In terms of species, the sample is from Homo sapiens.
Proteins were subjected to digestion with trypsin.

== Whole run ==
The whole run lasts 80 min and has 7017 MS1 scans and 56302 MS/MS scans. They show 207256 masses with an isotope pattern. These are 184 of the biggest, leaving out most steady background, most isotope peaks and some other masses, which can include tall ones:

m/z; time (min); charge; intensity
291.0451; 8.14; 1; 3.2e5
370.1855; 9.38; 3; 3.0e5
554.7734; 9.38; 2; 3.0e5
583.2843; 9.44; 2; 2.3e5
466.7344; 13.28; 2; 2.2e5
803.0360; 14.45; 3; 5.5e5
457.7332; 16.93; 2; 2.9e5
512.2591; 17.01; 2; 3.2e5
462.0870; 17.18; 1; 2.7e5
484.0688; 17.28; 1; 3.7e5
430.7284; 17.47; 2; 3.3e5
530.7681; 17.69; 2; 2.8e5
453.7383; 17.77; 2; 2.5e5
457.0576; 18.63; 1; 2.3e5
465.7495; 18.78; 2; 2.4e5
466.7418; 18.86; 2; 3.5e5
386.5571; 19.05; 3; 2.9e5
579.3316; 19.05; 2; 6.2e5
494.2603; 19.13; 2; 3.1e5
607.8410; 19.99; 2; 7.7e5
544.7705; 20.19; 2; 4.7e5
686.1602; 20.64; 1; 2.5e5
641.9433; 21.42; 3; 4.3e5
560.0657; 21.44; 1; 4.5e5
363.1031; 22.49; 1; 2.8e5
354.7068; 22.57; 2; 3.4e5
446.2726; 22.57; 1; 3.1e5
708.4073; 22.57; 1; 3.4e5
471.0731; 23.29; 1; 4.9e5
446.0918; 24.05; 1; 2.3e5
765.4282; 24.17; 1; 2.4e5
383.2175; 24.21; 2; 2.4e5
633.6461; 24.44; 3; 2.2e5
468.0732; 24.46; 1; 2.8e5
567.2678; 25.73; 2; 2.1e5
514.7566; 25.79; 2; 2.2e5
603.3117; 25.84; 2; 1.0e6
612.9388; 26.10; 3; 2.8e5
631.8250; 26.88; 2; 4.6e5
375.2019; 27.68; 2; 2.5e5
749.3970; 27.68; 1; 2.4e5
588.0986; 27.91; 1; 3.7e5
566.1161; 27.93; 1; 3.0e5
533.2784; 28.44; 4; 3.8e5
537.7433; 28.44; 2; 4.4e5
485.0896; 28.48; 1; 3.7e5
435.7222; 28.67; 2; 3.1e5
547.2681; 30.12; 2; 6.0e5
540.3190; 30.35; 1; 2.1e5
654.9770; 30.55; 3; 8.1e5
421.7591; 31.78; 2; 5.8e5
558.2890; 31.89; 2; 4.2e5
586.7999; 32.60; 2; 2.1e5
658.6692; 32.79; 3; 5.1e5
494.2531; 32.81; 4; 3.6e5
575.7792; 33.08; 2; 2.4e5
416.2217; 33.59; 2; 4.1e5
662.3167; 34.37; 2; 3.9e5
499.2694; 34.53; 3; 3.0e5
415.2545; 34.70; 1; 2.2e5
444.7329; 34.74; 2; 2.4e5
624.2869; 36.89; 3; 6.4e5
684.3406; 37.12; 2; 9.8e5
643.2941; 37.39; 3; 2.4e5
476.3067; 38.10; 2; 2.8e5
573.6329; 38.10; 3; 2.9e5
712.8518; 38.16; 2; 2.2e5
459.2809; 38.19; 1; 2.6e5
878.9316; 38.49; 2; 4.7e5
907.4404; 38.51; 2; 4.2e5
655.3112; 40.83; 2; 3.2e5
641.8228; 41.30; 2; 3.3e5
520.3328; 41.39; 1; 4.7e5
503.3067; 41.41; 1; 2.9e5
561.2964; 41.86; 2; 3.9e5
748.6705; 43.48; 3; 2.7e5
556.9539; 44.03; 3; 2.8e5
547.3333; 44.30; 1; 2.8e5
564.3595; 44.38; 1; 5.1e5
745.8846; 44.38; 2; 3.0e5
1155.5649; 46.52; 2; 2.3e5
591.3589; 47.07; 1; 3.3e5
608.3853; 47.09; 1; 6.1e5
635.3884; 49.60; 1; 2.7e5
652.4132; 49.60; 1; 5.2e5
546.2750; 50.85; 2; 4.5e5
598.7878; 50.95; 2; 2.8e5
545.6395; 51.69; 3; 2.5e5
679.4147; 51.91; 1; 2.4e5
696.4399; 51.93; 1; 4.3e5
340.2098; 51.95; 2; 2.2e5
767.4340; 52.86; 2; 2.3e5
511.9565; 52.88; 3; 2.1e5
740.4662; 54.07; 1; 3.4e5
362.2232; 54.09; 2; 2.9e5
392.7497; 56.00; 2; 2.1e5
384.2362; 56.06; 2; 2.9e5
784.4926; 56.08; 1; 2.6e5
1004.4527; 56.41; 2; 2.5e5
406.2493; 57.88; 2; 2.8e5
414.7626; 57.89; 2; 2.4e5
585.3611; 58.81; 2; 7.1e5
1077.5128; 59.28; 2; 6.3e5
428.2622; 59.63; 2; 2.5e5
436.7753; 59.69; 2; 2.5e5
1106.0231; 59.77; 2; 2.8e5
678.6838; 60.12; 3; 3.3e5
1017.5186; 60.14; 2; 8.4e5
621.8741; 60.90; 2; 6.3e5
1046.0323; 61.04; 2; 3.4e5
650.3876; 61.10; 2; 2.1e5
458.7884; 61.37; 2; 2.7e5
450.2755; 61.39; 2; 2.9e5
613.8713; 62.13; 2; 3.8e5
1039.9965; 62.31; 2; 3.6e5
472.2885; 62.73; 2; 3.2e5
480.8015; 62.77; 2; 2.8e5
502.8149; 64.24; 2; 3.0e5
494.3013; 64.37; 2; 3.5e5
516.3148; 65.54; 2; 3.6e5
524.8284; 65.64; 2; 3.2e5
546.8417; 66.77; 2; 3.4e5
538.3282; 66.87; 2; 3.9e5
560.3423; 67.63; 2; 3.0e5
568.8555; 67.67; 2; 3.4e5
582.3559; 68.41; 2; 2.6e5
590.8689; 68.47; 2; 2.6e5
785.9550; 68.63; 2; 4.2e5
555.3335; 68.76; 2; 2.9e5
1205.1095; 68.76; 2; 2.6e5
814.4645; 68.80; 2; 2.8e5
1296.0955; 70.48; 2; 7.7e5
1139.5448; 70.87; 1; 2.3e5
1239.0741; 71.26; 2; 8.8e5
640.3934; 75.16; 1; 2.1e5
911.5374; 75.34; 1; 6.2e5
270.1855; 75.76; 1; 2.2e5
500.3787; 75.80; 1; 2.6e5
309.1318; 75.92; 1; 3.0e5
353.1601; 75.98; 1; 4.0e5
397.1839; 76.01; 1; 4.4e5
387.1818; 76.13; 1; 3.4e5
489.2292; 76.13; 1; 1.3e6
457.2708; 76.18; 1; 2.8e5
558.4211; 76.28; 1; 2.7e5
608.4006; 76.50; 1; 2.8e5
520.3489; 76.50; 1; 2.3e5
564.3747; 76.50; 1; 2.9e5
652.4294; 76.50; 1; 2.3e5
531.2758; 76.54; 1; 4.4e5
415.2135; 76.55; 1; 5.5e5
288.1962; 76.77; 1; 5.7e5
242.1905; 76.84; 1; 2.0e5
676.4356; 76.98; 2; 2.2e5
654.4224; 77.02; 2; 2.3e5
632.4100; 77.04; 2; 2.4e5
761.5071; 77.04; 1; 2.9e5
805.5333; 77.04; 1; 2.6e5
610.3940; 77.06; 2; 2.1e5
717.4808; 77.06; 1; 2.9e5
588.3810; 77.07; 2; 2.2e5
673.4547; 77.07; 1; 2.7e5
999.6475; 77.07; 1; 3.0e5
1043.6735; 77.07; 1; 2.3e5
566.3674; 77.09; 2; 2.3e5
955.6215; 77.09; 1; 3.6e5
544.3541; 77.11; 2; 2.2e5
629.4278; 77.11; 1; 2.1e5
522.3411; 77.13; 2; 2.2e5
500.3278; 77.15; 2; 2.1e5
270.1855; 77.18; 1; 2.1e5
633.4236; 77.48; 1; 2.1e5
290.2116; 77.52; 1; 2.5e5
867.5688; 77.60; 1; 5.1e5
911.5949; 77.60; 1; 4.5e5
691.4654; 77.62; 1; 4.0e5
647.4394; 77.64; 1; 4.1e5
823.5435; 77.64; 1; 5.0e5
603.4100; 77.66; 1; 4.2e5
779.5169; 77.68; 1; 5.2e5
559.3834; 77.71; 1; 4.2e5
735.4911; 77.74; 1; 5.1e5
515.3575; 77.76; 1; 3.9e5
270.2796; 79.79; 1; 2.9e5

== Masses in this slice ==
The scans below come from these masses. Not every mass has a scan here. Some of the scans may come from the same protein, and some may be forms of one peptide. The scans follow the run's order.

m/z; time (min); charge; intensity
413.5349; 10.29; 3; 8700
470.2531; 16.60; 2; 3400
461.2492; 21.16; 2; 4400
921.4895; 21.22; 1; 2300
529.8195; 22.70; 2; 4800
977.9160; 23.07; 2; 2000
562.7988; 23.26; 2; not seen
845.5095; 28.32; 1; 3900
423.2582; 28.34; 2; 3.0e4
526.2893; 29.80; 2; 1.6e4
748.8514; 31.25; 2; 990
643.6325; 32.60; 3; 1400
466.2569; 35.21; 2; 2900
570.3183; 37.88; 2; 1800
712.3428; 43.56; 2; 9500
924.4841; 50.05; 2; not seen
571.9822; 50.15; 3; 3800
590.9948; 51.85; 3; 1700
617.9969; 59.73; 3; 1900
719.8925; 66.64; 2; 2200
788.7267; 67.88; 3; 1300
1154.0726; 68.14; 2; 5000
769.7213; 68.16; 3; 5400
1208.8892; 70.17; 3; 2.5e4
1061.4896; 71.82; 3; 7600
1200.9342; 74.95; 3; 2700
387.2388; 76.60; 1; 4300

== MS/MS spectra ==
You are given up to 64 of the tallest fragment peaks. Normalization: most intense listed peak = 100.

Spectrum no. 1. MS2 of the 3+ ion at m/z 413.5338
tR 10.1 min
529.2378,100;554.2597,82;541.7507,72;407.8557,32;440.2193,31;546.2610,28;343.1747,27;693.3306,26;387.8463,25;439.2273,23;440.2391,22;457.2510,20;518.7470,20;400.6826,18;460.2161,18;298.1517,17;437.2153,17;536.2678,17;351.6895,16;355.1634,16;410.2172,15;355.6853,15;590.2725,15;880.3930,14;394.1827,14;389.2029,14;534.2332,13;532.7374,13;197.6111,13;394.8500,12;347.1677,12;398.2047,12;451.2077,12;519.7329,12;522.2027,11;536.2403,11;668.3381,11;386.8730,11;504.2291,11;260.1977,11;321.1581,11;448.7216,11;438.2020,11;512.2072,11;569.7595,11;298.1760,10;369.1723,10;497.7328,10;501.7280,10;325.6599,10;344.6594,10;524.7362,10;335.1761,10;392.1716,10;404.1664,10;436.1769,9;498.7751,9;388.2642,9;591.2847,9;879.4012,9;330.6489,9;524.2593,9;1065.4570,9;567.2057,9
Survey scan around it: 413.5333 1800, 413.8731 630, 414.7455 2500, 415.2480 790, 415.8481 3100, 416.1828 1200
Peak annotations: 321.1581: y2-NH3; 343.1747: b2; 347.1677: y5-NH3++; 355.6853: y5++; 392.1716: b6-NH3++; 400.6826: b6++; 407.8557: precursor-NH3+++; 439.2273: y3; 448.7216: y7++; 451.2077: b7++; 512.2072: b4-NH3; 529.2378: b4; 532.7374: b8++; 536.2403: y4-H2O; 541.7507: y8++; 554.2597: y4; 693.3306: y5-NH3; 879.4012: y7-NH3; 1065.4570: y8-NH3
Candidate: RE(+57.02)ADRDTYR (confidence 50%) / (+57.02)-READRDTYR (confidence 35%)
Source protein: Putative ribosomal protein eS10-like (RPS10P5, Q9NQ39)

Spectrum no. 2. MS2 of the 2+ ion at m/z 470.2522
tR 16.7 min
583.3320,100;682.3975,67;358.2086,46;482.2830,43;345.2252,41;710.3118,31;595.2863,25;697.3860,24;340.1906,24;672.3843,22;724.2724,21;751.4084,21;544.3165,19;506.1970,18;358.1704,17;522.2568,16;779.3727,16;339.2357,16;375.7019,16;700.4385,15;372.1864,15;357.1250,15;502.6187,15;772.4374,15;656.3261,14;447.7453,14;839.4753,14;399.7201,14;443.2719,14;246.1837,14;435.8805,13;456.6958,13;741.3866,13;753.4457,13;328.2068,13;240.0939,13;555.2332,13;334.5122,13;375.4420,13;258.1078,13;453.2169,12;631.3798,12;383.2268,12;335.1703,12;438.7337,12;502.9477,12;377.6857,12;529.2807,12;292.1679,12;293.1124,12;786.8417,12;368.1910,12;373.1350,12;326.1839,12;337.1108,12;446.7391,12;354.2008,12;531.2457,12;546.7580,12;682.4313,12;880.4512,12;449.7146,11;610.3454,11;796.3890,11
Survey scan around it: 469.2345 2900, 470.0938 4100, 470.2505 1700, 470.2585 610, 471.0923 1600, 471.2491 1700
Peak annotations: 240.0939: b2-H2O; 258.1078: b2; 292.1679: y5++; 345.2252: y3; 482.2830: y4; 583.3320: y5; 595.2863: b5; 682.3975: y6; 753.4457: y7
Candidate: (+57.02)-EAVTHIGR (confidence 70%) / E(+57.02)AVTHIGR (confidence 15%) / anything else (confidence 15%)
Source protein: Eukaryotic translation initiation factor 4E (EIF4E, P06730)

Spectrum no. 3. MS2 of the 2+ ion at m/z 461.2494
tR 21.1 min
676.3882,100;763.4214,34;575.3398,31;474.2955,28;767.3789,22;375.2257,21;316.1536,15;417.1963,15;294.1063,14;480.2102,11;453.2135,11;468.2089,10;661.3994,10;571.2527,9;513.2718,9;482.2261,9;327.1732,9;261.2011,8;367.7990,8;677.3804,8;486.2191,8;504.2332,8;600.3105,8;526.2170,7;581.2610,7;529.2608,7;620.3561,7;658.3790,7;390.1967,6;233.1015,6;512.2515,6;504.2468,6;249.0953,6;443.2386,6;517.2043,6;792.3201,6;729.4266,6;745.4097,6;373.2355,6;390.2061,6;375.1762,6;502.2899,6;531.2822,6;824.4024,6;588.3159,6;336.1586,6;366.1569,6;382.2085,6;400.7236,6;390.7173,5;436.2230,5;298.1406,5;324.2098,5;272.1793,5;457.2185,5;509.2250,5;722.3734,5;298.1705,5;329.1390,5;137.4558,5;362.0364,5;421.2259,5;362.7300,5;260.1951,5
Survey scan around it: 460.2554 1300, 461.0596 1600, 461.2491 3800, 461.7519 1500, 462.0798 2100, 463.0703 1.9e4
Peak annotations: 260.1951: y2; 329.1390: b3-H2O; 375.2257: y3; 382.2085: y7++; 417.1963: int TTVD; 474.2955: y4; 529.2608: b5-H2O; 575.3398: y5; 658.3790: y6-H2O; 676.3882: y6; 745.4097: y7-H2O; 763.4214: y7
Candidate: (+57.02)-TSTTVDLK (confidence 85%) / anything else (confidence 15%)

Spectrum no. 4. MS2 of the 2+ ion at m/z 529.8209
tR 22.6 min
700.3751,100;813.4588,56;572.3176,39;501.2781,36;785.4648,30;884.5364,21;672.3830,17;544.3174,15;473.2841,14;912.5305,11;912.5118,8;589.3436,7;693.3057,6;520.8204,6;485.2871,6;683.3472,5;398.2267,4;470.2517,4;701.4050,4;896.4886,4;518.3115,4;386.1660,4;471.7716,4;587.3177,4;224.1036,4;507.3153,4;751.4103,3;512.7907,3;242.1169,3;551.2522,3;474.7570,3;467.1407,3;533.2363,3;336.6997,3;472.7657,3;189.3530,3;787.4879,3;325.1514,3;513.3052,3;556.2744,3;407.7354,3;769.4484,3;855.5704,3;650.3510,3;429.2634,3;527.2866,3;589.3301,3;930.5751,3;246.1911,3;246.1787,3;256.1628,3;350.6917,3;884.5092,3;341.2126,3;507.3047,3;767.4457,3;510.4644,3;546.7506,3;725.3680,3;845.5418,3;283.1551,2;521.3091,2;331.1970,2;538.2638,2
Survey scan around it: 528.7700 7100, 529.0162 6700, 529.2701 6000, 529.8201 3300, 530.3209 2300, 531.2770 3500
Peak annotations: -
Candidate: no reliable match

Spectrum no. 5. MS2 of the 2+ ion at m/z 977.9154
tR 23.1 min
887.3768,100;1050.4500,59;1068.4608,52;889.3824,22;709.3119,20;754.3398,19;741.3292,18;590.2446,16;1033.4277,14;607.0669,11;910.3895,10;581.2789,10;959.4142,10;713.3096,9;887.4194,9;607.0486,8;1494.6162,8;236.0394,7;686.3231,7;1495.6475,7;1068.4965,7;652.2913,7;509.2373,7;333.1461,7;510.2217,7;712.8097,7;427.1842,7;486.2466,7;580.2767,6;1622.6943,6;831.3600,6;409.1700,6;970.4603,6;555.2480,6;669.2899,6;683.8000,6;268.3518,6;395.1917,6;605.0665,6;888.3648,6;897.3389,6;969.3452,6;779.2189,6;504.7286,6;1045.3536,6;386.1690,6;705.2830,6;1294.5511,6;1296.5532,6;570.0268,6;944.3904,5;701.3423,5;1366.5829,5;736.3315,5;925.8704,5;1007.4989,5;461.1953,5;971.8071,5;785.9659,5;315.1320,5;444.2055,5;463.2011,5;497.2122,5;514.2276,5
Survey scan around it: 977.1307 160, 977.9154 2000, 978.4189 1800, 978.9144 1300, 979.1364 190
Peak annotations: 315.1320: b3; 333.1461: y4; 386.1690: int AEQG; 395.1917: int PPAE; 427.1842: int PEAE; 461.1953: y5; 509.2373: b5; 580.2767: b6; 590.2446: y6; 709.3119: b7; 887.3768: y9; 910.3895: b9; 1050.4500: b11-H2O; 1068.4608: b11; 1294.5511: b13; 1494.6162: b15; 1622.6943: b16
Candidate: (+57.02)-AADPPAENSSAPEAEQGGAE (confidence 40%) / AAD(+57.02)PPAENSSAPEAEQGGAE (confidence 15%) / anything else (confidence 45%)
Source protein: Y-box-binding protein 1 (YBX1, P67809), if the peptide is right

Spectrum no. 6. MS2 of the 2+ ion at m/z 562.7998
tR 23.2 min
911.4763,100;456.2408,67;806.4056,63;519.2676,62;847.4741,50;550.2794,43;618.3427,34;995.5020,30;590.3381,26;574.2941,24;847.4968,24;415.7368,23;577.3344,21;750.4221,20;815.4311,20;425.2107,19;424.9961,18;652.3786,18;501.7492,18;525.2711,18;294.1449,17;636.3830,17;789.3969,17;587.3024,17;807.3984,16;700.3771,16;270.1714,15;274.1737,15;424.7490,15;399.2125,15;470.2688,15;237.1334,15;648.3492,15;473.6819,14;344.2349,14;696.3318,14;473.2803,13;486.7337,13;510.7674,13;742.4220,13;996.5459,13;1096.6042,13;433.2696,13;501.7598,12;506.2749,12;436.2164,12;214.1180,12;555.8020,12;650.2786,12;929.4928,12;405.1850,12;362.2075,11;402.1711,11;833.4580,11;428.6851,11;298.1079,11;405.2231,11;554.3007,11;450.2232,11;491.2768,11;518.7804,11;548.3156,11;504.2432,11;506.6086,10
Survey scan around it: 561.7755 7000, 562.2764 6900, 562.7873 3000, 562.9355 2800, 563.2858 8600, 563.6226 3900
Peak annotations: 214.1180: b2; 294.1449: y2; 425.2107: b4; 456.2408: y7++; 587.3024: y4; 636.3830: y5-CH4SO; 700.3771: y5; 750.4221: y6-CH4SO; 847.4741: y7-CH4SO; 911.4763: y7
Candidate: NVPNLH(+57.02)VM(+15.99)K (confidence 40%) / anything else (confidence 60%)
Source protein: Small ribosomal subunit protein eS10 (RPS10, P46783) (or a close relative), if the peptide is right

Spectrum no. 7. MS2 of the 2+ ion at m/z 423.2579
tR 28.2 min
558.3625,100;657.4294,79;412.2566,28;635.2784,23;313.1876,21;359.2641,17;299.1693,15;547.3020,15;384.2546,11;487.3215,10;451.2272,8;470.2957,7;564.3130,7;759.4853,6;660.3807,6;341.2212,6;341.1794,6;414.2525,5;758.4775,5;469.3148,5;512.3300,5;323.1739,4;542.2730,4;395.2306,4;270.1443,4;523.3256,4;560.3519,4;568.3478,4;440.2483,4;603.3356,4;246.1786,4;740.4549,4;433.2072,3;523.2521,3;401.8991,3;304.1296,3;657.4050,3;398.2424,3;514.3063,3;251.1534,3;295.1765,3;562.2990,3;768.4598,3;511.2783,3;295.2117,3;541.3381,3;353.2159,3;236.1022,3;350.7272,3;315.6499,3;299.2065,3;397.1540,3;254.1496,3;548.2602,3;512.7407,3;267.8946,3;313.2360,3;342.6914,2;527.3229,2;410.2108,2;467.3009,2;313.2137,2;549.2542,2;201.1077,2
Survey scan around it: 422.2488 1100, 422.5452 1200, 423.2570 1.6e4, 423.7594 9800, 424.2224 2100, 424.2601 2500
Peak annotations: 246.1786: y2; 270.1443: b3-H2O; 299.1693: int VAQ; 313.1876: int AQL; 341.1794: b4-H2O; 359.2641: y3; 412.2566: int VAQL; 414.2525: precursor-H2O++; 469.3148: y4-H2O; 470.2957: y4-NH3; 487.3215: y4; 541.3381: y5-NH3; 558.3625: y5; 657.4294: y6; 740.4549: y7-H2O; 758.4775: y7
Candidate: STVAQLVK (confidence 99%)
Source protein: ATP synthase F(1) complex subunit alpha, mitochondrial (ATP5F1A, P25705)

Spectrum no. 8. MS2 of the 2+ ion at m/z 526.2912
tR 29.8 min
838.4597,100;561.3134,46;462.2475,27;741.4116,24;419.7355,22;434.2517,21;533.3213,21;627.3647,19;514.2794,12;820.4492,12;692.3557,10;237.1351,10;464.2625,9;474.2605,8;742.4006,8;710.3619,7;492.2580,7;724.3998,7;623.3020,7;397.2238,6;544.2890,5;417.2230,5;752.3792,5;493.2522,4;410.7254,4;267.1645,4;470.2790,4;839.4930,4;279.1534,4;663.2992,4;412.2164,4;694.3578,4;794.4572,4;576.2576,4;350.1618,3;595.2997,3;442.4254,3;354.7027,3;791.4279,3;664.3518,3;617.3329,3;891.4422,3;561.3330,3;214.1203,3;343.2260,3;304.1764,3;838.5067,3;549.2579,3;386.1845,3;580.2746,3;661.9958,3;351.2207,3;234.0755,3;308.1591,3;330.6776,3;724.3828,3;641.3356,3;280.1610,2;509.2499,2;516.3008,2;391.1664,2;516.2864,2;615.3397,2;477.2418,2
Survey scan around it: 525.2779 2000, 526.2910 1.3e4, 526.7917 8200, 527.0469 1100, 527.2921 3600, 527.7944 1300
Peak annotations: 214.1203: b2; 419.7355: y7++; 462.2475: int PNLH; 464.2625: int NLHV; 514.2794: y4; 561.3134: int PNLHV; 627.3647: y5; 692.3557: int PNLHVM; 724.3828: y6-NH3; 741.4116: y6; 838.4597: y7
Candidate: NVPNLHVMK (confidence 99%)
Source protein: Small ribosomal subunit protein eS10 (RPS10, P46783) (or a close relative)

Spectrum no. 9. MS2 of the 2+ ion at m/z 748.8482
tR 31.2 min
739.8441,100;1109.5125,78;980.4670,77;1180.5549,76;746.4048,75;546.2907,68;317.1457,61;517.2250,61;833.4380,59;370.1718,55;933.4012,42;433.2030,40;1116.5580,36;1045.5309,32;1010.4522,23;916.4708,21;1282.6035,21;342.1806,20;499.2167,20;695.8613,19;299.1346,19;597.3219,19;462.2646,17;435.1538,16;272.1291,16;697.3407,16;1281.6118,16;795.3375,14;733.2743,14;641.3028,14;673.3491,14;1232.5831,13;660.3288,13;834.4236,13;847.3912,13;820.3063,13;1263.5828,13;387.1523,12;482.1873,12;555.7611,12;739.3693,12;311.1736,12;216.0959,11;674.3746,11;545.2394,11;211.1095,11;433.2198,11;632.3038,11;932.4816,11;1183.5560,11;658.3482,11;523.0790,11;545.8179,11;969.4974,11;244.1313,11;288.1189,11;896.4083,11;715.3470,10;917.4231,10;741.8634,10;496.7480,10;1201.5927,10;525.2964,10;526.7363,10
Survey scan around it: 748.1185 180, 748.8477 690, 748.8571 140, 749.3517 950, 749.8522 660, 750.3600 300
Peak annotations: 216.0959: b2; 299.1346: b3-H2O; 317.1457: b3; 370.1718: b4-H2O; 433.2030: y3; 435.1538: int AEM(+15.99)S; 499.2167: b5-H2O; 517.2250: b5; 546.2907: y4; 632.3038: y11-H2O++; 641.3028: y11++; 733.2743: b7-H2O; 739.8441: precursor-H2O++; 746.4048: y6; 820.3063: b8-H2O; 833.4380: y7; 916.4708: y8-CH4SO; 933.4012: b9-H2O; 980.4670: y8; 1109.5125: y9; 1116.5580: y10-CH4SO; 1180.5549: y10; 1263.5828: y11-H2O; 1281.6118: y11
Candidate: (+57.02)-TGTAEM(+15.99)SSILEER (confidence 65%) / anything else (confidence 35%)
Source protein: ATP synthase F(1) complex subunit alpha, mitochondrial (ATP5F1A, P25705), if the peptide is right

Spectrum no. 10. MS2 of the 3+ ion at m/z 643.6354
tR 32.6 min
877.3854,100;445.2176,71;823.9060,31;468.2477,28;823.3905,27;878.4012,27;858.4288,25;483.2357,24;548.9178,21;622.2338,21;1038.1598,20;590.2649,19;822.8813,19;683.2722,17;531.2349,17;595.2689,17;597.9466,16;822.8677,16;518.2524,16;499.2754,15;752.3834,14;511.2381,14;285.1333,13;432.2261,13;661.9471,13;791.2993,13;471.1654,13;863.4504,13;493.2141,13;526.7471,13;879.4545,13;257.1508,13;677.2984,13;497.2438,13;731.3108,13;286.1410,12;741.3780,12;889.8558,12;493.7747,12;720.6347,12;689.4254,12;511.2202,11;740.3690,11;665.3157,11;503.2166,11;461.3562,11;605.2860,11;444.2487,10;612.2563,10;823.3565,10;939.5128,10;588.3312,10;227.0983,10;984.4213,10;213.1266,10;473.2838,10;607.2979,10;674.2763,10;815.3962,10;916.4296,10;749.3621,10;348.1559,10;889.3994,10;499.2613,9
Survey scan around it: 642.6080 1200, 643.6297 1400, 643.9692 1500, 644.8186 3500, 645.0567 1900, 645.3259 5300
Peak annotations: -
Candidate: unknown

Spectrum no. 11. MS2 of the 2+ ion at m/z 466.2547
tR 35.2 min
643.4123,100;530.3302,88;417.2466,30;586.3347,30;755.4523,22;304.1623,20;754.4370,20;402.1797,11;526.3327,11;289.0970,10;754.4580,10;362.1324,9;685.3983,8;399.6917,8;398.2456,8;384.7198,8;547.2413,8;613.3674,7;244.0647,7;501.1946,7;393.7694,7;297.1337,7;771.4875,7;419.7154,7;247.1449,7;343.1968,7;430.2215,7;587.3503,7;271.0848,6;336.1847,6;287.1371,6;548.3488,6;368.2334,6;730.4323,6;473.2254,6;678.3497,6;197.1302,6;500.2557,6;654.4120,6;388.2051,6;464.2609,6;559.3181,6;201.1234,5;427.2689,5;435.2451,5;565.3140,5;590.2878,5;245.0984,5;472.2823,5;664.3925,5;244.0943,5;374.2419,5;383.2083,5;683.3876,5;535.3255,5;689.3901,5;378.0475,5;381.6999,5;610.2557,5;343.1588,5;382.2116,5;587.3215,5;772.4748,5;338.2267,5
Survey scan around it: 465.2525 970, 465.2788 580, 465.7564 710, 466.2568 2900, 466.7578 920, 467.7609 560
Peak annotations: 271.0848: b2-H2O; 287.1371: y2-NH3; 289.0970: b2; 304.1623: y2; 402.1797: b3; 417.2466: y3; 530.3302: y4; 643.4123: y5
Candidate: C(+57.02)QLLLER (confidence 99%)
Source protein: Exportin-7 (XPO7, Q9UIA9)

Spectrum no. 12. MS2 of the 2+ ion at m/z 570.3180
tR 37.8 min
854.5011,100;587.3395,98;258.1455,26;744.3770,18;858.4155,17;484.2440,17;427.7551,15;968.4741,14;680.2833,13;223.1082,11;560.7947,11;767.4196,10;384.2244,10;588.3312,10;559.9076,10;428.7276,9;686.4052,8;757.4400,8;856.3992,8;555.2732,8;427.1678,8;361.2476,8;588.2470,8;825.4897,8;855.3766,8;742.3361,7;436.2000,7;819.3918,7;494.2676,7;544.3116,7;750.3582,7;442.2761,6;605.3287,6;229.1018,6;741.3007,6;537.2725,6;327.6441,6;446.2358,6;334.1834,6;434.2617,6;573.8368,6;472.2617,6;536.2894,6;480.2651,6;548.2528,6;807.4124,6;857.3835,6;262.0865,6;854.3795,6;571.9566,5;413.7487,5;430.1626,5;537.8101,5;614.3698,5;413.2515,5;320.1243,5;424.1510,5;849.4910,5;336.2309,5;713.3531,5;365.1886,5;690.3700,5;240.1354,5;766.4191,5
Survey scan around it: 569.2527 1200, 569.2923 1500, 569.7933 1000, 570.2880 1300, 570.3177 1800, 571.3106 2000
Peak annotations: 258.1455: a2; 361.2476: y3; 365.1886: b3-H2O; 427.7551: y8++; 587.3395: y5; 686.4052: y6; 757.4400: y7; 854.5011: y8
Candidate: (+57.02)-EVPAVPETLK (confidence 70%) / anything else (confidence 30%)
Source protein: Large ribosomal subunit protein uL30 (RPL7, P18124), if the peptide is right

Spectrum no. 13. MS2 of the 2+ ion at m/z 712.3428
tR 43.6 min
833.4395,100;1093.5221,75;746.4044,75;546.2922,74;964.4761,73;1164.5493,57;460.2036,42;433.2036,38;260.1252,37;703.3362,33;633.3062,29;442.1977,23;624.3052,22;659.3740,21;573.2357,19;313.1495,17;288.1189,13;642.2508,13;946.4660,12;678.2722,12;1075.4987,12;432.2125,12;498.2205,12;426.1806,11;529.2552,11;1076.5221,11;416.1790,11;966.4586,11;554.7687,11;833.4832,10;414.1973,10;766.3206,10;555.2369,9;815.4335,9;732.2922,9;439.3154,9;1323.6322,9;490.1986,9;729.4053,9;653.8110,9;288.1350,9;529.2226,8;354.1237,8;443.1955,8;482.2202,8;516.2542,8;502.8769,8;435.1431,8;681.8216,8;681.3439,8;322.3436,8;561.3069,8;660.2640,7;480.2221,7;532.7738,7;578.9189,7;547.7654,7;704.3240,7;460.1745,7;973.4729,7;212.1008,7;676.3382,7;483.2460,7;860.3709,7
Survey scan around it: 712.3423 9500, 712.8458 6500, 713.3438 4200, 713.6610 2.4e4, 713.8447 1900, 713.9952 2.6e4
Peak annotations: 260.1252: b3; 313.1495: b4-H2O; 416.1790: y3-NH3; 432.2125: a5; 433.2036: y3; 442.1977: b5-H2O; 460.2036: b5; 529.2552: y4-NH3; 546.2922: y4; 573.2357: b6-H2O; 624.3052: y11-H2O++; 633.3062: y11++; 659.3740: y5; 660.2640: b7-H2O; 678.2722: b7; 703.3362: precursor-H2O++; 746.4044: y6; 815.4335: y7-H2O; 833.4395: y7; 860.3709: b9-H2O; 946.4660: y8-H2O; 964.4761: y8; 973.4729: b10-H2O; 1075.4987: y9-H2O; 1093.5221: y9; 1164.5493: y10
Candidate: TGTAEMSSILEER (confidence 99%)
Source protein: ATP synthase F(1) complex subunit alpha, mitochondrial (ATP5F1A, P25705)

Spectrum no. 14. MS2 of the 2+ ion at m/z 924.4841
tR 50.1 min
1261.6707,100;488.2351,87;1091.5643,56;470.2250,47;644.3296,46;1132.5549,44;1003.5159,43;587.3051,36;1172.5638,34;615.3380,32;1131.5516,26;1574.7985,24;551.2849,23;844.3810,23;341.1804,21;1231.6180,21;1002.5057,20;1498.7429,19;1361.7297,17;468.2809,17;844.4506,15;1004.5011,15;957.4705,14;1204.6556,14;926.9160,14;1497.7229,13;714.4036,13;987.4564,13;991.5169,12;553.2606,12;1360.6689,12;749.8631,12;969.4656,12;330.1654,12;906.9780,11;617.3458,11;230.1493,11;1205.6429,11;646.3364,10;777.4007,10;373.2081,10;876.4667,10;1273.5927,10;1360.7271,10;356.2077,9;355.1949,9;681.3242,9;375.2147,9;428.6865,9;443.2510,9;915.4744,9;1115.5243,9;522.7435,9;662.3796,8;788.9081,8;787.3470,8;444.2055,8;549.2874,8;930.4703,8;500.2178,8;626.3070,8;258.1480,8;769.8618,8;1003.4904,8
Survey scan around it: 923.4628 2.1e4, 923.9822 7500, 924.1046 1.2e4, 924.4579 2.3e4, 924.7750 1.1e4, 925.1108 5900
Peak annotations: 230.1493: a2; 258.1480: b2; 330.1654: int TEV; 341.1804: b3-H2O; 470.2250: b4-H2O; 488.2351: b4; 549.2874: y5; 587.3051: b5; 626.3070: b6-H2O; 644.3296: b6; 662.3796: y6; 777.4007: y7; 876.4667: y8; 915.4744: precursor-H2O++; 1091.5643: y10; 1204.6556: y11; 1261.6707: y12; 1360.7271: y13
Candidate: (+57.02)-ISTEVGITNVDLSTVDK (confidence 75%) / anything else (confidence 25%)
Source protein: Dolichyl-diphosphooligosaccharide--protein glycosyltransferase subunit 2 (RPN2, P04844), if the peptide is right

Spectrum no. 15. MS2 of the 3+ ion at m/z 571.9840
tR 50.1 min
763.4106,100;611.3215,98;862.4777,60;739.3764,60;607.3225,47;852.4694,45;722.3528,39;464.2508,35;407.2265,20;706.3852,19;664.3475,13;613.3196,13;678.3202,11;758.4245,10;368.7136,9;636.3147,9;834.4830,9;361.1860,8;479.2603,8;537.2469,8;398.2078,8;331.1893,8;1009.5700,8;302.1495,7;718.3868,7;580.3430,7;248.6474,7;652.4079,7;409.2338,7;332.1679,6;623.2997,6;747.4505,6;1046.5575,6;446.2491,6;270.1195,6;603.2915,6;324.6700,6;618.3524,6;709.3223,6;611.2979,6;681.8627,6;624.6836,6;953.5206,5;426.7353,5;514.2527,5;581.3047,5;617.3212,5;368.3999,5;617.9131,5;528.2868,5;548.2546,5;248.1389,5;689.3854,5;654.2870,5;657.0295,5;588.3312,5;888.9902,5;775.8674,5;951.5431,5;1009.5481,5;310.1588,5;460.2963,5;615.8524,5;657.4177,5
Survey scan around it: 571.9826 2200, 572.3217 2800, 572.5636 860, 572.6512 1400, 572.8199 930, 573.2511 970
Peak annotations: 302.1495: int FGP; 407.2265: y3; 426.7353: y7++; 464.2508: y4; 479.2603: b4; 607.3225: b5; 611.3215: y5; 618.3524: y11++; 706.3852: b6; 722.3528: y6-NH3; 739.3764: y6; 763.4106: b7; 834.4830: a8; 852.4694: y7; 862.4777: b8; 951.5431: y8
Candidate: LLHDQVGVIQFGPYK (confidence 99%)
Source protein: Coatomer subunit alpha (COPA, P53621)

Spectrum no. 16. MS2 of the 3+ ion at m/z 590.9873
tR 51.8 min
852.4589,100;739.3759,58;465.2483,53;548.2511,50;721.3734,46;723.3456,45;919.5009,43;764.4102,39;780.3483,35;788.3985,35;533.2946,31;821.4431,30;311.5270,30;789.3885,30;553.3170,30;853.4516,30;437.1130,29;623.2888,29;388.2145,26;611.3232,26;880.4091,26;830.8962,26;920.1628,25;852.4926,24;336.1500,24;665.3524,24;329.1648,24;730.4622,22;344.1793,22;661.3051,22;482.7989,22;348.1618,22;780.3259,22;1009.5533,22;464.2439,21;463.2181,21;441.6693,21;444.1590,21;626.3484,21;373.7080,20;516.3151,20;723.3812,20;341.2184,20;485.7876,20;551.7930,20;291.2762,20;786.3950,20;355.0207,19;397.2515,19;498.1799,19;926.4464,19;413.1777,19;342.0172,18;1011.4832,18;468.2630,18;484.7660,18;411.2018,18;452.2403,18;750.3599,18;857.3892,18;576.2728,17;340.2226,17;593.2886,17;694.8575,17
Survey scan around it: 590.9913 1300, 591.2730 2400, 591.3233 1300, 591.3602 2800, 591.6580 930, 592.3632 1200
Peak annotations: 464.2439: y4; 611.3232: y5; 739.3759: y6; 852.4589: y7; 919.5009: b8
Candidate: LLH(+57.02)DQVGVIQFGPYK (confidence 15%) / (+57.02)-LLHDQVGVIQFGPYK (confidence 10%) / anything else (confidence 75%)
Source protein: Coatomer subunit alpha (COPA, P53621), if the peptide is right

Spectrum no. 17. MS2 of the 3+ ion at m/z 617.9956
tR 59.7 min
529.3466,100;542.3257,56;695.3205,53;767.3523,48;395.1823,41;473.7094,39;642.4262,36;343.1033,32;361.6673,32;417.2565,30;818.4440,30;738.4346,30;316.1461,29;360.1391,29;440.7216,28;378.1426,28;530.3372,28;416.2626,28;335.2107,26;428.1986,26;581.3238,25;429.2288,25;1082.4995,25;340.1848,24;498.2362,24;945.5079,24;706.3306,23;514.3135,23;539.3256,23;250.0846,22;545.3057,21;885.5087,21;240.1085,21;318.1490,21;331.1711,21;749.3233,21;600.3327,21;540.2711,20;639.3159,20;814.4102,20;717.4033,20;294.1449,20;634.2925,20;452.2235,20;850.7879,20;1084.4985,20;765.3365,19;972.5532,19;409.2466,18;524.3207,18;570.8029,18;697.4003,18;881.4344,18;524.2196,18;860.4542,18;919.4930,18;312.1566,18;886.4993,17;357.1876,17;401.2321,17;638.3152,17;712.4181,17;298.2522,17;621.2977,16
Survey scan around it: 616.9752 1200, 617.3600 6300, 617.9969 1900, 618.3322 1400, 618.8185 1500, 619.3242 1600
Peak annotations: 395.1823: int HAW; 416.2626: y3; 440.7216: b7++; 452.2235: b4; 529.3466: y4; 638.3152: b5; 642.4262: y5; 749.3233: b6-H2O; 767.3523: b6; 885.5087: y7; 972.5532: y8; 1082.4995: b9
Candidate: (+57.02)-SVHAWEISDQLLQIR (confidence 40%) / SVH(+57.02)AWEISDQLLQIR (confidence 25%) / anything else (confidence 35%)
Source protein: Transportin-3 (TNPO3, Q9Y5L0), if the peptide is right

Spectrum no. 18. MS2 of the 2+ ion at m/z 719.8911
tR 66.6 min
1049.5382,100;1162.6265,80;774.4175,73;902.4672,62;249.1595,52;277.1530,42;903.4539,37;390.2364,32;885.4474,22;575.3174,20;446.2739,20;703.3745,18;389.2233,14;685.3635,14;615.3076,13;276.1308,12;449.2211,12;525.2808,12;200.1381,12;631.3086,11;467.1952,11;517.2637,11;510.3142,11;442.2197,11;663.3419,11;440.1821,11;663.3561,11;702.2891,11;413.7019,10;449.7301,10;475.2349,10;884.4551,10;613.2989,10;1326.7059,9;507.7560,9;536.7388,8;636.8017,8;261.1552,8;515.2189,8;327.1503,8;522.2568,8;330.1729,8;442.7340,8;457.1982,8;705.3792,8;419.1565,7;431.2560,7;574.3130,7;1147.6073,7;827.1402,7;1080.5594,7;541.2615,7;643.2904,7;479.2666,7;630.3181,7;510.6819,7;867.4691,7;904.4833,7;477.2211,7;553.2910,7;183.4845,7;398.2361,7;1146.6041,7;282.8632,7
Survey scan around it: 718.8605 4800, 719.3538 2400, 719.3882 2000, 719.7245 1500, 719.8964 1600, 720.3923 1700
Peak annotations: 249.1595: a2; 276.1308: int FQ; 277.1530: b2; 390.2364: b3; 442.7340: y7-H2O++; 446.2739: y3; 515.2189: int AQEW; 575.3174: y4; 663.3419: y10++; 685.3635: y5-H2O; 703.3745: y5; 774.4175: y6; 884.4551: y7-H2O; 885.4474: y7-NH3; 902.4672: y7; 1049.5382: y8; 1162.6265: y9
Candidate: LYLFQAQEWLK (confidence 99%)
Source protein: Integral membrane protein GPR180 (GPR180, Q86V85)

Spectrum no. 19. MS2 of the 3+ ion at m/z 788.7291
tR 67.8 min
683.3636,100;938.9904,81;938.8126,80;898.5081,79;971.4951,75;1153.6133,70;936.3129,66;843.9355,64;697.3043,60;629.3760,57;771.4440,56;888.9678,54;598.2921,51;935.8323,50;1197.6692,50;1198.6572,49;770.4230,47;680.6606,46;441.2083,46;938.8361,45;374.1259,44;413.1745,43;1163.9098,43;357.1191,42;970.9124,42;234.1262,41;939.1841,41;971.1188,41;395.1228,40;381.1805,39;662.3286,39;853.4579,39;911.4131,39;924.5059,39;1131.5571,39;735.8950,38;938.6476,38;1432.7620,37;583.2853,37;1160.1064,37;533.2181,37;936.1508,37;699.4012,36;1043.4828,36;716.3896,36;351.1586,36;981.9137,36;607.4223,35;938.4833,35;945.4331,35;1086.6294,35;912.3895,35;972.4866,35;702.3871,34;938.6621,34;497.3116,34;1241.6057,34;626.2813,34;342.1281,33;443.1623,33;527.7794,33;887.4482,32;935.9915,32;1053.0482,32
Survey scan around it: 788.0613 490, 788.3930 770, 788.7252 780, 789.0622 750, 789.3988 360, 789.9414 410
Peak annotations: 234.1262: a2; 683.3636: y5; 843.9355: y16++; 887.4482: y17++; 924.5059: y8; 1153.6133: y11
Candidate: NFESLSEAFSVASAAAVLSH(+57.02)NR (confidence 35%) / anything else (confidence 65%)
Source protein: Dolichyl-diphosphooligosaccharide--protein glycosyltransferase subunit 2 (RPN2, P04844), if the peptide is right

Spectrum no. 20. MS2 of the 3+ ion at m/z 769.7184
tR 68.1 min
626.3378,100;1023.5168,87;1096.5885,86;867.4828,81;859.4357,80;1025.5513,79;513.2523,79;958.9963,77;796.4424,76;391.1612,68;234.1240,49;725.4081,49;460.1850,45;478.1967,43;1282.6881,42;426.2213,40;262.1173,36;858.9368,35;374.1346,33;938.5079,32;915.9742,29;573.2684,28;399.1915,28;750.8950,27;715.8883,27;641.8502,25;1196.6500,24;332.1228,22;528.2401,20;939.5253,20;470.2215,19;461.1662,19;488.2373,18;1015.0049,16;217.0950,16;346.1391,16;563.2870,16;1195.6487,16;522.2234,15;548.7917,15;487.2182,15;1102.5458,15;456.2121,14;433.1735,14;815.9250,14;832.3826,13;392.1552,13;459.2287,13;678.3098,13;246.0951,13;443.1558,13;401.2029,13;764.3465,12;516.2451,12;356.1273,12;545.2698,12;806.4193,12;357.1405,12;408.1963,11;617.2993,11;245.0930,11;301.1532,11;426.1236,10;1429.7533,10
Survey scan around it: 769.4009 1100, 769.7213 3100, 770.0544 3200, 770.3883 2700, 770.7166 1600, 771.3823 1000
Peak annotations: 234.1240: a2; 245.0930: b2-NH3; 262.1173: b2; 301.1532: int ASAA; 374.1346: b3-NH3; 391.1612: b3; 401.2029: int LSEA; 426.2213: y3; 460.1850: b4-H2O; 461.1662: b4-NH3; 478.1967: b4; 513.2523: y4; 548.7917: y11++; 573.2684: b5-H2O; 626.3378: y5; 641.8502: y13++; 678.3098: b6; 725.4081: y6; 750.8950: y15++; 796.4424: y7; 806.4193: y16-H2O++; 858.9368: y17++; 867.4828: y8; 938.5079: y9; 958.9963: y19++; 1015.0049: y20-NH3++; 1023.5168: y20++; 1025.5513: y10; 1096.5885: y11; 1195.6487: y12; 1282.6881: y13; 1429.7533: y14
Candidate: NFESLSEAFSVASAAAVLSHNR (confidence 99%)
Source protein: Dolichyl-diphosphooligosaccharide--protein glycosyltransferase subunit 2 (RPN2, P04844)

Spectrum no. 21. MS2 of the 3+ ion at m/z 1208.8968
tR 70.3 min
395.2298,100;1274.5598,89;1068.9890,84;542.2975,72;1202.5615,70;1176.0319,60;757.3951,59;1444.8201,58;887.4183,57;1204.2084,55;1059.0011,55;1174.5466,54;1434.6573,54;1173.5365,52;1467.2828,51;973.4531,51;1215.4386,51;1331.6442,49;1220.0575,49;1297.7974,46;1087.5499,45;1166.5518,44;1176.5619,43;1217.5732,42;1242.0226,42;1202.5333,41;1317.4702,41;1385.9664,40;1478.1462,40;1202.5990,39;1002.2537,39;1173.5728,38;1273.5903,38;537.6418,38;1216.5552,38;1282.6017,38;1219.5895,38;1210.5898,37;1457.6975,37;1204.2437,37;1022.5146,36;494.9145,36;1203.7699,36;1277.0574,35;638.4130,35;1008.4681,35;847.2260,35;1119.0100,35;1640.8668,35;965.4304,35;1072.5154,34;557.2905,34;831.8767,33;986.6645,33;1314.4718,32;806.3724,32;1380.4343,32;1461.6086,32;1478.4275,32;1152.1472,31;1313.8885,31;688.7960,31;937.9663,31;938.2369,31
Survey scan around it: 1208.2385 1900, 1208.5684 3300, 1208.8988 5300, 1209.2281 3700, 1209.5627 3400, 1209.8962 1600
Peak annotations: 395.2298: y3; 542.2975: y4; 557.2905: b5; 688.7960: b12-H2O++; 757.3951: y6; 831.8767: b15-NH3++; 1008.4681: y17++; 1059.0011: y18++; 1072.5154: y8; 1119.0100: b20++; 1166.5518: b21-H2O++; 1174.5466: b10-H2O; 1202.5615: precursor-H2O+++; 1216.5552: y21++; 1274.5598: y10
Candidate: EALKDEYDDLSDLTAAQQETLSDWESQFTFK as its M+1 isotope (confidence 60%) / anything else (confidence 40%)
Source protein: Membrane-associated progesterone receptor component 1 (PGRMC1, O00264), if the peptide is right

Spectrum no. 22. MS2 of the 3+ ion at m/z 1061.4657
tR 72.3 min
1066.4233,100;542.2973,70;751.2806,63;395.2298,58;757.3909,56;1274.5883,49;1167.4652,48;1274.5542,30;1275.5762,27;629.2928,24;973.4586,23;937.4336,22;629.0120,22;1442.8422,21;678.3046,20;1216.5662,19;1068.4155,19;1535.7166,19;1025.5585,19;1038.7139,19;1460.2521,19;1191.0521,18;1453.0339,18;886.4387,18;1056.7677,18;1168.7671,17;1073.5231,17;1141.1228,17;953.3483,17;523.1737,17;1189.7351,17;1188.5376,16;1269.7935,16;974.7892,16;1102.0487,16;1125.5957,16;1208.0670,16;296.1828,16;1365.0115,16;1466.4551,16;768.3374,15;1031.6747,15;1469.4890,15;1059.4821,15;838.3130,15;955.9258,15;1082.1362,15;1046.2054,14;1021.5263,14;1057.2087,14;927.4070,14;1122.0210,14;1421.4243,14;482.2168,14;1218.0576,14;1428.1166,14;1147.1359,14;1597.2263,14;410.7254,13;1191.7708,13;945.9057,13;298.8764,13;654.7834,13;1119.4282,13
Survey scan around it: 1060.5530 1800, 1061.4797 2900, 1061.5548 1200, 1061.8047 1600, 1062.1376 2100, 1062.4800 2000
Peak annotations: 395.2298: y3; 523.1737: b4; 542.2973: y4; 751.2806: b6; 757.3909: y6; 838.3130: b7; 886.4387: y7; 937.4336: y15++; 953.3483: b8; 1066.4233: b9; 1167.4652: b10; 1208.0670: y21-NH3++; 1216.5662: y21++; 1274.5542: y10
Candidate: DEYDDLSDLTAAQQETLSDWESQFTFK (confidence 90%)
Source protein: Membrane-associated progesterone receptor component 1 (PGRMC1, O00264)

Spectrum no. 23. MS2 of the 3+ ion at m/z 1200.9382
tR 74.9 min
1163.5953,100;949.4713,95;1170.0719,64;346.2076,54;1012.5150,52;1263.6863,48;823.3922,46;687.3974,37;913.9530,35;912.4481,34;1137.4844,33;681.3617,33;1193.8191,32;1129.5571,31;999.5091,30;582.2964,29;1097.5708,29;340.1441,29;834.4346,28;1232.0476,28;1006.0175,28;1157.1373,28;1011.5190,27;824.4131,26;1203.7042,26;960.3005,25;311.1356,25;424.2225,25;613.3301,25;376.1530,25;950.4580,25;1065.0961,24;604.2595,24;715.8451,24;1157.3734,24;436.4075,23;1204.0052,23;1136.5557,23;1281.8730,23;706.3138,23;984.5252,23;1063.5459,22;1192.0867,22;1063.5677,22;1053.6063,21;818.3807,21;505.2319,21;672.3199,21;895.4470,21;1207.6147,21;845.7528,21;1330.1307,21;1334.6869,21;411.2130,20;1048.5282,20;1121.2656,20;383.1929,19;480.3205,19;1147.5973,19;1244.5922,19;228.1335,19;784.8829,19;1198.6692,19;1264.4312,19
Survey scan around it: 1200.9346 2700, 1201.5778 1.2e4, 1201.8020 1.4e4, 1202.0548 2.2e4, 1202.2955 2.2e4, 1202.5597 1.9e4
Peak annotations: 311.1356: b2; 346.2076: y4; 376.1530: int LDM(+15.99); 582.2964: y11++; 687.3974: y7; 823.3922: b8-H2O; 834.4346: y8; 912.4481: b9; 949.4713: y9; 1011.5190: b10; 1163.5953: y11; 1198.6692: y12-CH4SO
Candidate: YFVSSGSIAVNADSSVQLLAEEAVTLDM(+15.99)LDLGAAK (confidence 60%) / anything else (confidence 40%)
Source protein: ATP synthase F(1) complex subunit delta, mitochondrial (ATP5F1D, P30049), if the peptide is right

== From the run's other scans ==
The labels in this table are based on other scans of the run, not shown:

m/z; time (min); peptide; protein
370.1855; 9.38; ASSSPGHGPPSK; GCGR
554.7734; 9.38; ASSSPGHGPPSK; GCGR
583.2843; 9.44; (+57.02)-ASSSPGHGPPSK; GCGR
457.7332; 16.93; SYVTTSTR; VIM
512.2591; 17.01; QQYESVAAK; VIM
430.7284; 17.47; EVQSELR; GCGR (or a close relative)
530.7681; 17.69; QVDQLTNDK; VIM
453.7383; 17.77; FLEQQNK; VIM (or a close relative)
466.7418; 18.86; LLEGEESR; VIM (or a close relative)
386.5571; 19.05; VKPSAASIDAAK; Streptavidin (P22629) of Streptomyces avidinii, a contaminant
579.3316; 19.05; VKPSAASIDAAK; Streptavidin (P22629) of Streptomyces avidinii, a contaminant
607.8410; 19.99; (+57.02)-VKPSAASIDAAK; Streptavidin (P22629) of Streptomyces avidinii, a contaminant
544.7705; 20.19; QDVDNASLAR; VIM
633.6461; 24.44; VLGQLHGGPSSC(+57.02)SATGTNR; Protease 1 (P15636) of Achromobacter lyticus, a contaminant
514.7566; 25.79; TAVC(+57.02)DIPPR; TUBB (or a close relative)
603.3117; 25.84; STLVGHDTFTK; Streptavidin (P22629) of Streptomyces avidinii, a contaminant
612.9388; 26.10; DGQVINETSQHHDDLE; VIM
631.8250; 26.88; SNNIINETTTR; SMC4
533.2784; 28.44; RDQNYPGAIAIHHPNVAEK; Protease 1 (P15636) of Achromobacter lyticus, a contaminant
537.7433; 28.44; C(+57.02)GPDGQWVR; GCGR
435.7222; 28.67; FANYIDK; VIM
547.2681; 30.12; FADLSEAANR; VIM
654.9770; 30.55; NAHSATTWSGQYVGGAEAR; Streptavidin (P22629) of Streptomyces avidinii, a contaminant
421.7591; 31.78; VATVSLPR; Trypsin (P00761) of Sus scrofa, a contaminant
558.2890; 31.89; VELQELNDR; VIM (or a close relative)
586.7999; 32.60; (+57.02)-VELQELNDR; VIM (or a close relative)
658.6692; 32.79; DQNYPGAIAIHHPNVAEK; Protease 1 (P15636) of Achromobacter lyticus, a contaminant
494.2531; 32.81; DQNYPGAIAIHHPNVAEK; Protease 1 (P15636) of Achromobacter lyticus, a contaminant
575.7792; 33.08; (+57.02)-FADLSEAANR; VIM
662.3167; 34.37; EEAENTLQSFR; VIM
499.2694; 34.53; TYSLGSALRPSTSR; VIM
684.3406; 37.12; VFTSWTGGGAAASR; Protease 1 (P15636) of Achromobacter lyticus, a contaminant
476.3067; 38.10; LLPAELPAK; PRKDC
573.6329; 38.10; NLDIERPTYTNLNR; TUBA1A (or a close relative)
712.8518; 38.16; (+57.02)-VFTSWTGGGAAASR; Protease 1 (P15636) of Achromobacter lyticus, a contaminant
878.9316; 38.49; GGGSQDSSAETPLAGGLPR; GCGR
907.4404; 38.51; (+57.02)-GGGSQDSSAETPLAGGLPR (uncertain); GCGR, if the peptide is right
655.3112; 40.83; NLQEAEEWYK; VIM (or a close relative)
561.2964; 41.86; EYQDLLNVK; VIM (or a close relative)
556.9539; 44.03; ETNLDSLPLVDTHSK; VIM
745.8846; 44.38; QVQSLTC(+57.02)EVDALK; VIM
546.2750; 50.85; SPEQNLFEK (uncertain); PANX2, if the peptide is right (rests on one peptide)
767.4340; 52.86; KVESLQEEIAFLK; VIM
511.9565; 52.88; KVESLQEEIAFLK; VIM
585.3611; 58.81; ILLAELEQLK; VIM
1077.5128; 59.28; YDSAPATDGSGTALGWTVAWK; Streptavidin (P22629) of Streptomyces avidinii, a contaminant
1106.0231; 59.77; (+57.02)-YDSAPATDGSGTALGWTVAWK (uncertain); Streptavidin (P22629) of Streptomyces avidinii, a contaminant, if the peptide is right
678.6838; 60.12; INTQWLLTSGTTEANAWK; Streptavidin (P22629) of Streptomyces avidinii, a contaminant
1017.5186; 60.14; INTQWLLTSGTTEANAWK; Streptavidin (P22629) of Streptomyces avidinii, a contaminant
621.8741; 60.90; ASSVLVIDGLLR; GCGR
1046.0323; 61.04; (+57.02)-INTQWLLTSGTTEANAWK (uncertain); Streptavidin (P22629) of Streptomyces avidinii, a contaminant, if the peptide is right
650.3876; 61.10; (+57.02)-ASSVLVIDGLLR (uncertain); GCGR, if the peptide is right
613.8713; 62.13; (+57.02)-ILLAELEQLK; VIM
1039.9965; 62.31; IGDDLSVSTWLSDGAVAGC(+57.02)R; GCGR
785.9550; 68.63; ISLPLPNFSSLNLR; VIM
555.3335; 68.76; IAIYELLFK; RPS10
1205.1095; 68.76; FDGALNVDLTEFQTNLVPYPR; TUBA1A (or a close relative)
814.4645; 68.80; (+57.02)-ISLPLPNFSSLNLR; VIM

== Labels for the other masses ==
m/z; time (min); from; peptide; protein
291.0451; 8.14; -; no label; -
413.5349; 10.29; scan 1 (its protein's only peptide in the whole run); RE(+57.02)ADRDTYR (site uncertain); RPS10P5 (rests on one peptide)
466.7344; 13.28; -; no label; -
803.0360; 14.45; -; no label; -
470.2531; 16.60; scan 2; (+57.02)-EAVTHIGR (site uncertain); EIF4E
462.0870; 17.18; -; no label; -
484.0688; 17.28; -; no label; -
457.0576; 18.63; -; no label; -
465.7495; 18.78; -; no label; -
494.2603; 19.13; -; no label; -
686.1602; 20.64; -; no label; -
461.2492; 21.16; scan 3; (+57.02)-TSTTVDLK; -
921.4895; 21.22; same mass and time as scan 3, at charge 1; (+57.02)-TSTTVDLK; -
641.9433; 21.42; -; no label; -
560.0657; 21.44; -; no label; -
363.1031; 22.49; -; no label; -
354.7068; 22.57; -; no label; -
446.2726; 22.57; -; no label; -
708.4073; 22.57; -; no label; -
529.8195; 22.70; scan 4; no label; -
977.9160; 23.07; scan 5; (+57.02)-AADPPAENSSAPEAEQGGAE (only a guess); YBX1, if the peptide is right
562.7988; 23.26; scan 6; NVPNLH(+57.02)VM(+15.99)K (only a guess); RPS10 (or a close relative), if the peptide is right
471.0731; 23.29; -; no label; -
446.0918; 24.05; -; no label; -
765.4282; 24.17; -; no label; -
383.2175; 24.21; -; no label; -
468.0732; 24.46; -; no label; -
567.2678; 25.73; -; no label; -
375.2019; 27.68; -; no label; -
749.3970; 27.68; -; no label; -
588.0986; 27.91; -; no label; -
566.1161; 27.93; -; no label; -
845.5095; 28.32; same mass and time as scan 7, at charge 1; STVAQLVK; ATP5F1A
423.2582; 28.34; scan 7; STVAQLVK; ATP5F1A
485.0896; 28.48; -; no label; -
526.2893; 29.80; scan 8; NVPNLHVMK; RPS10 (or a close relative)
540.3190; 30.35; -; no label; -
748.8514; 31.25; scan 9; (+57.02)-TGTAEM(+15.99)SSILEER (uncertain); ATP5F1A, if the peptide is right
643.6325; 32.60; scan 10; no label; -
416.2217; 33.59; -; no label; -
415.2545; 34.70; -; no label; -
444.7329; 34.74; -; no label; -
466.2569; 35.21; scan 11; C(+57.02)QLLLER; XPO7
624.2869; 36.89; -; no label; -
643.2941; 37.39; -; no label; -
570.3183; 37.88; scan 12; (+57.02)-EVPAVPETLK (uncertain); RPL7, if the peptide is right
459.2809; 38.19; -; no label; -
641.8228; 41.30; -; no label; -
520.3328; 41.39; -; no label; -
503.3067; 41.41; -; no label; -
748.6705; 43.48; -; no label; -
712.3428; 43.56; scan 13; TGTAEMSSILEER; ATP5F1A
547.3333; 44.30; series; probably a PEG-type polymer or detergent, in a series with steps of C2H4O; -
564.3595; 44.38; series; probably a PEG-type polymer or detergent, in a series with steps of C2H4O; -
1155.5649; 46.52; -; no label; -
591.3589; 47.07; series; probably a PEG-type polymer or detergent, in a series with steps of C2H4O; -
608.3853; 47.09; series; probably a PEG-type polymer or detergent, in a series with steps of C2H4O; -
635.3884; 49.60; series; probably a PEG-type polymer or detergent, in a series with steps of C2H4O; -
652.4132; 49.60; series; probably a PEG-type polymer or detergent, in a series with steps of C2H4O; -
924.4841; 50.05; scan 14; (+57.02)-ISTEVGITNVDLSTVDK (uncertain); RPN2, if the peptide is right
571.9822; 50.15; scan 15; LLHDQVGVIQFGPYK; COPA
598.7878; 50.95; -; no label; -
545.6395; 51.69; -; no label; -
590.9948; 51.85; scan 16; LLH(+57.02)DQVGVIQFGPYK (only a guess); COPA, if the peptide is right
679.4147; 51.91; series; probably a PEG-type polymer or detergent, in a series with steps of C2H4O; -
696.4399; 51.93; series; probably a PEG-type polymer or detergent, in a series with steps of C2H4O; -
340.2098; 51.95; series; probably a PEG-type polymer or detergent, in a series with steps of C2H4O; -
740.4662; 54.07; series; probably a PEG-type polymer or detergent, in a series with steps of C2H4O; -
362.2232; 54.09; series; probably a PEG-type polymer or detergent, in a series with steps of C2H4O; -
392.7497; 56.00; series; probably a PEG-type polymer or detergent, in a series with steps of C2H4O; -
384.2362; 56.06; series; probably a PEG-type polymer or detergent, in a series with steps of C2H4O; -
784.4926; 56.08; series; probably a PEG-type polymer or detergent, in a series with steps of C2H4O; -
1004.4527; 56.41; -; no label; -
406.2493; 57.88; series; probably a PEG-type polymer or detergent, in a series with steps of C2H4O; -
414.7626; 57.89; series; probably a PEG-type polymer or detergent, in a series with steps of C2H4O; -
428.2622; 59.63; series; probably a PEG-type polymer or detergent, in a series with steps of C2H4O; -
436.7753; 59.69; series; probably a PEG-type polymer or detergent, in a series with steps of C2H4O; -
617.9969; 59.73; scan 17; (+57.02)-SVHAWEISDQLLQIR (only a guess); TNPO3, if the peptide is right
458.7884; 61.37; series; probably a PEG-type polymer or detergent, in a series with steps of C2H4O; -
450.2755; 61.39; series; probably a PEG-type polymer or detergent, in a series with steps of C2H4O; -
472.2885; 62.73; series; probably a PEG-type polymer or detergent, in a series with steps of C2H4O; -
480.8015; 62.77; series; probably a PEG-type polymer or detergent, in a series with steps of C2H4O; -
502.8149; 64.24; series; probably a PEG-type polymer or detergent, in a series with steps of C2H4O; -
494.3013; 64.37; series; probably a PEG-type polymer or detergent, in a series with steps of C2H4O; -
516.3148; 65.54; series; probably a PEG-type polymer or detergent, in a series with steps of C2H4O; -
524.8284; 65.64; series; probably a PEG-type polymer or detergent, in a series with steps of C2H4O; -
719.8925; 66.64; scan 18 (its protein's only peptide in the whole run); LYLFQAQEWLK; GPR180 (rests on one peptide)
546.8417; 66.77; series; probably a PEG-type polymer or detergent, in a series with steps of C2H4O; -
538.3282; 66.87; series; probably a PEG-type polymer or detergent, in a series with steps of C2H4O; -
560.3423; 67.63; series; probably a PEG-type polymer or detergent, in a series with steps of C2H4O; -
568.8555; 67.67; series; probably a PEG-type polymer or detergent, in a series with steps of C2H4O; -
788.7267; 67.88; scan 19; NFESLSEAFSVASAAAVLSH(+57.02)NR (only a guess); RPN2, if the peptide is right
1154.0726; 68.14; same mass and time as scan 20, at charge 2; NFESLSEAFSVASAAAVLSHNR; RPN2
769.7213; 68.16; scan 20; NFESLSEAFSVASAAAVLSHNR; RPN2
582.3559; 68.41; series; probably a PEG-type polymer or detergent, in a series with steps of C2H4O; -
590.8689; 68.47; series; probably a PEG-type polymer or detergent, in a series with steps of C2H4O; -
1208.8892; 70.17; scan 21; EALKDEYDDLSDLTAAQQETLSDWESQFTFK as its M+1 isotope (uncertain); PGRMC1, if the peptide is right
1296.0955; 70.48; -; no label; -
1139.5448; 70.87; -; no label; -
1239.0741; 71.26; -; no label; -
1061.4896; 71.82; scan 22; DEYDDLSDLTAAQQETLSDWESQFTFK; PGRMC1
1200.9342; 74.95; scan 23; YFVSSGSIAVNADSSVQLLAEEAVTLDM(+15.99)LDLGAAK (uncertain); ATP5F1D, if the peptide is right
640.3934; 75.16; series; probably a PEG-type polymer or detergent, in a series with steps of C2H4O; -
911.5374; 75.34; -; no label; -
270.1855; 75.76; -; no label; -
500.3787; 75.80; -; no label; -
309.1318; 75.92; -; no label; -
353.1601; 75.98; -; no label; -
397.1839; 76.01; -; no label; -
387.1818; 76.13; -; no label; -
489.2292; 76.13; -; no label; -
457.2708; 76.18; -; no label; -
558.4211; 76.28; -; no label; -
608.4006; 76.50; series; probably a PEG-type polymer or detergent, in a series with steps of C2H4O; -
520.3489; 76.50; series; probably a PEG-type polymer or detergent, in a series with steps of C2H4O; -
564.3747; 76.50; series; probably a PEG-type polymer or detergent, in a series with steps of C2H4O; -
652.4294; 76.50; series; probably a PEG-type polymer or detergent, in a series with steps of C2H4O; -
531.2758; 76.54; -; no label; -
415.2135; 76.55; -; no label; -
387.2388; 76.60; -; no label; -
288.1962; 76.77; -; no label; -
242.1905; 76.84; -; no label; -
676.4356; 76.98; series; probably a PEG-type polymer or detergent, in a series with steps of C2H4O; -
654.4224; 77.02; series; probably a PEG-type polymer or detergent, in a series with steps of C2H4O; -
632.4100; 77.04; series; probably a PEG-type polymer or detergent, in a series with steps of C2H4O; -
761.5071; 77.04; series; probably a PEG-type polymer or detergent, in a series with steps of C2H4O; -
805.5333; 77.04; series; probably a PEG-type polymer or detergent, in a series with steps of C2H4O; -
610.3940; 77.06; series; probably a PEG-type polymer or detergent, in a series with steps of C2H4O; -
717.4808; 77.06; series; probably a PEG-type polymer or detergent, in a series with steps of C2H4O; -
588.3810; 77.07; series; probably a PEG-type polymer or detergent, in a series with steps of C2H4O; -
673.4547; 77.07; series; probably a PEG-type polymer or detergent, in a series with steps of C2H4O; -
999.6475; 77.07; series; probably a PEG-type polymer or detergent, in a series with steps of C2H4O; -
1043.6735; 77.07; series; probably a PEG-type polymer or detergent, in a series with steps of C2H4O; -
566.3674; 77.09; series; probably a PEG-type polymer or detergent, in a series with steps of C2H4O; -
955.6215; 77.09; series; probably a PEG-type polymer or detergent, in a series with steps of C2H4O; -
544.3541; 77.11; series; probably a PEG-type polymer or detergent, in a series with steps of C2H4O; -
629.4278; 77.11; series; probably a PEG-type polymer or detergent, in a series with steps of C2H4O; -
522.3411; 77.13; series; probably a PEG-type polymer or detergent, in a series with steps of C2H4O; -
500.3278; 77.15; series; probably a PEG-type polymer or detergent, in a series with steps of C2H4O; -
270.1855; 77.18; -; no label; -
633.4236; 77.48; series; probably a PEG-type polymer or detergent, in a series with steps of C2H4O; -
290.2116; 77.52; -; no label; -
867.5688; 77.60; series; probably a PEG-type polymer or detergent, in a series with steps of C2H4O; -
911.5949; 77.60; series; probably a PEG-type polymer or detergent, in a series with steps of C2H4O; -
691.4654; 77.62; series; probably a PEG-type polymer or detergent, in a series with steps of C2H4O; -
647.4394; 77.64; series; probably a PEG-type polymer or detergent, in a series with steps of C2H4O; -
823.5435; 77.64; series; probably a PEG-type polymer or detergent, in a series with steps of C2H4O; -
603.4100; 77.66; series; probably a PEG-type polymer or detergent, in a series with steps of C2H4O; -
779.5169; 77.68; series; probably a PEG-type polymer or detergent, in a series with steps of C2H4O; -
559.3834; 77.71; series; probably a PEG-type polymer or detergent, in a series with steps of C2H4O; -
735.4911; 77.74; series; probably a PEG-type polymer or detergent, in a series with steps of C2H4O; -
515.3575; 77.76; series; probably a PEG-type polymer or detergent, in a series with steps of C2H4O; -
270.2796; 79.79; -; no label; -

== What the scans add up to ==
- Scans 7 and 13: 2 peptides of ATP synthase F(1) complex subunit alpha, mitochondrial (ATP5F1A, P25705). These scans cover residues 46-58 and 254-261 of its 553 residues. Scan 9 may belong here too.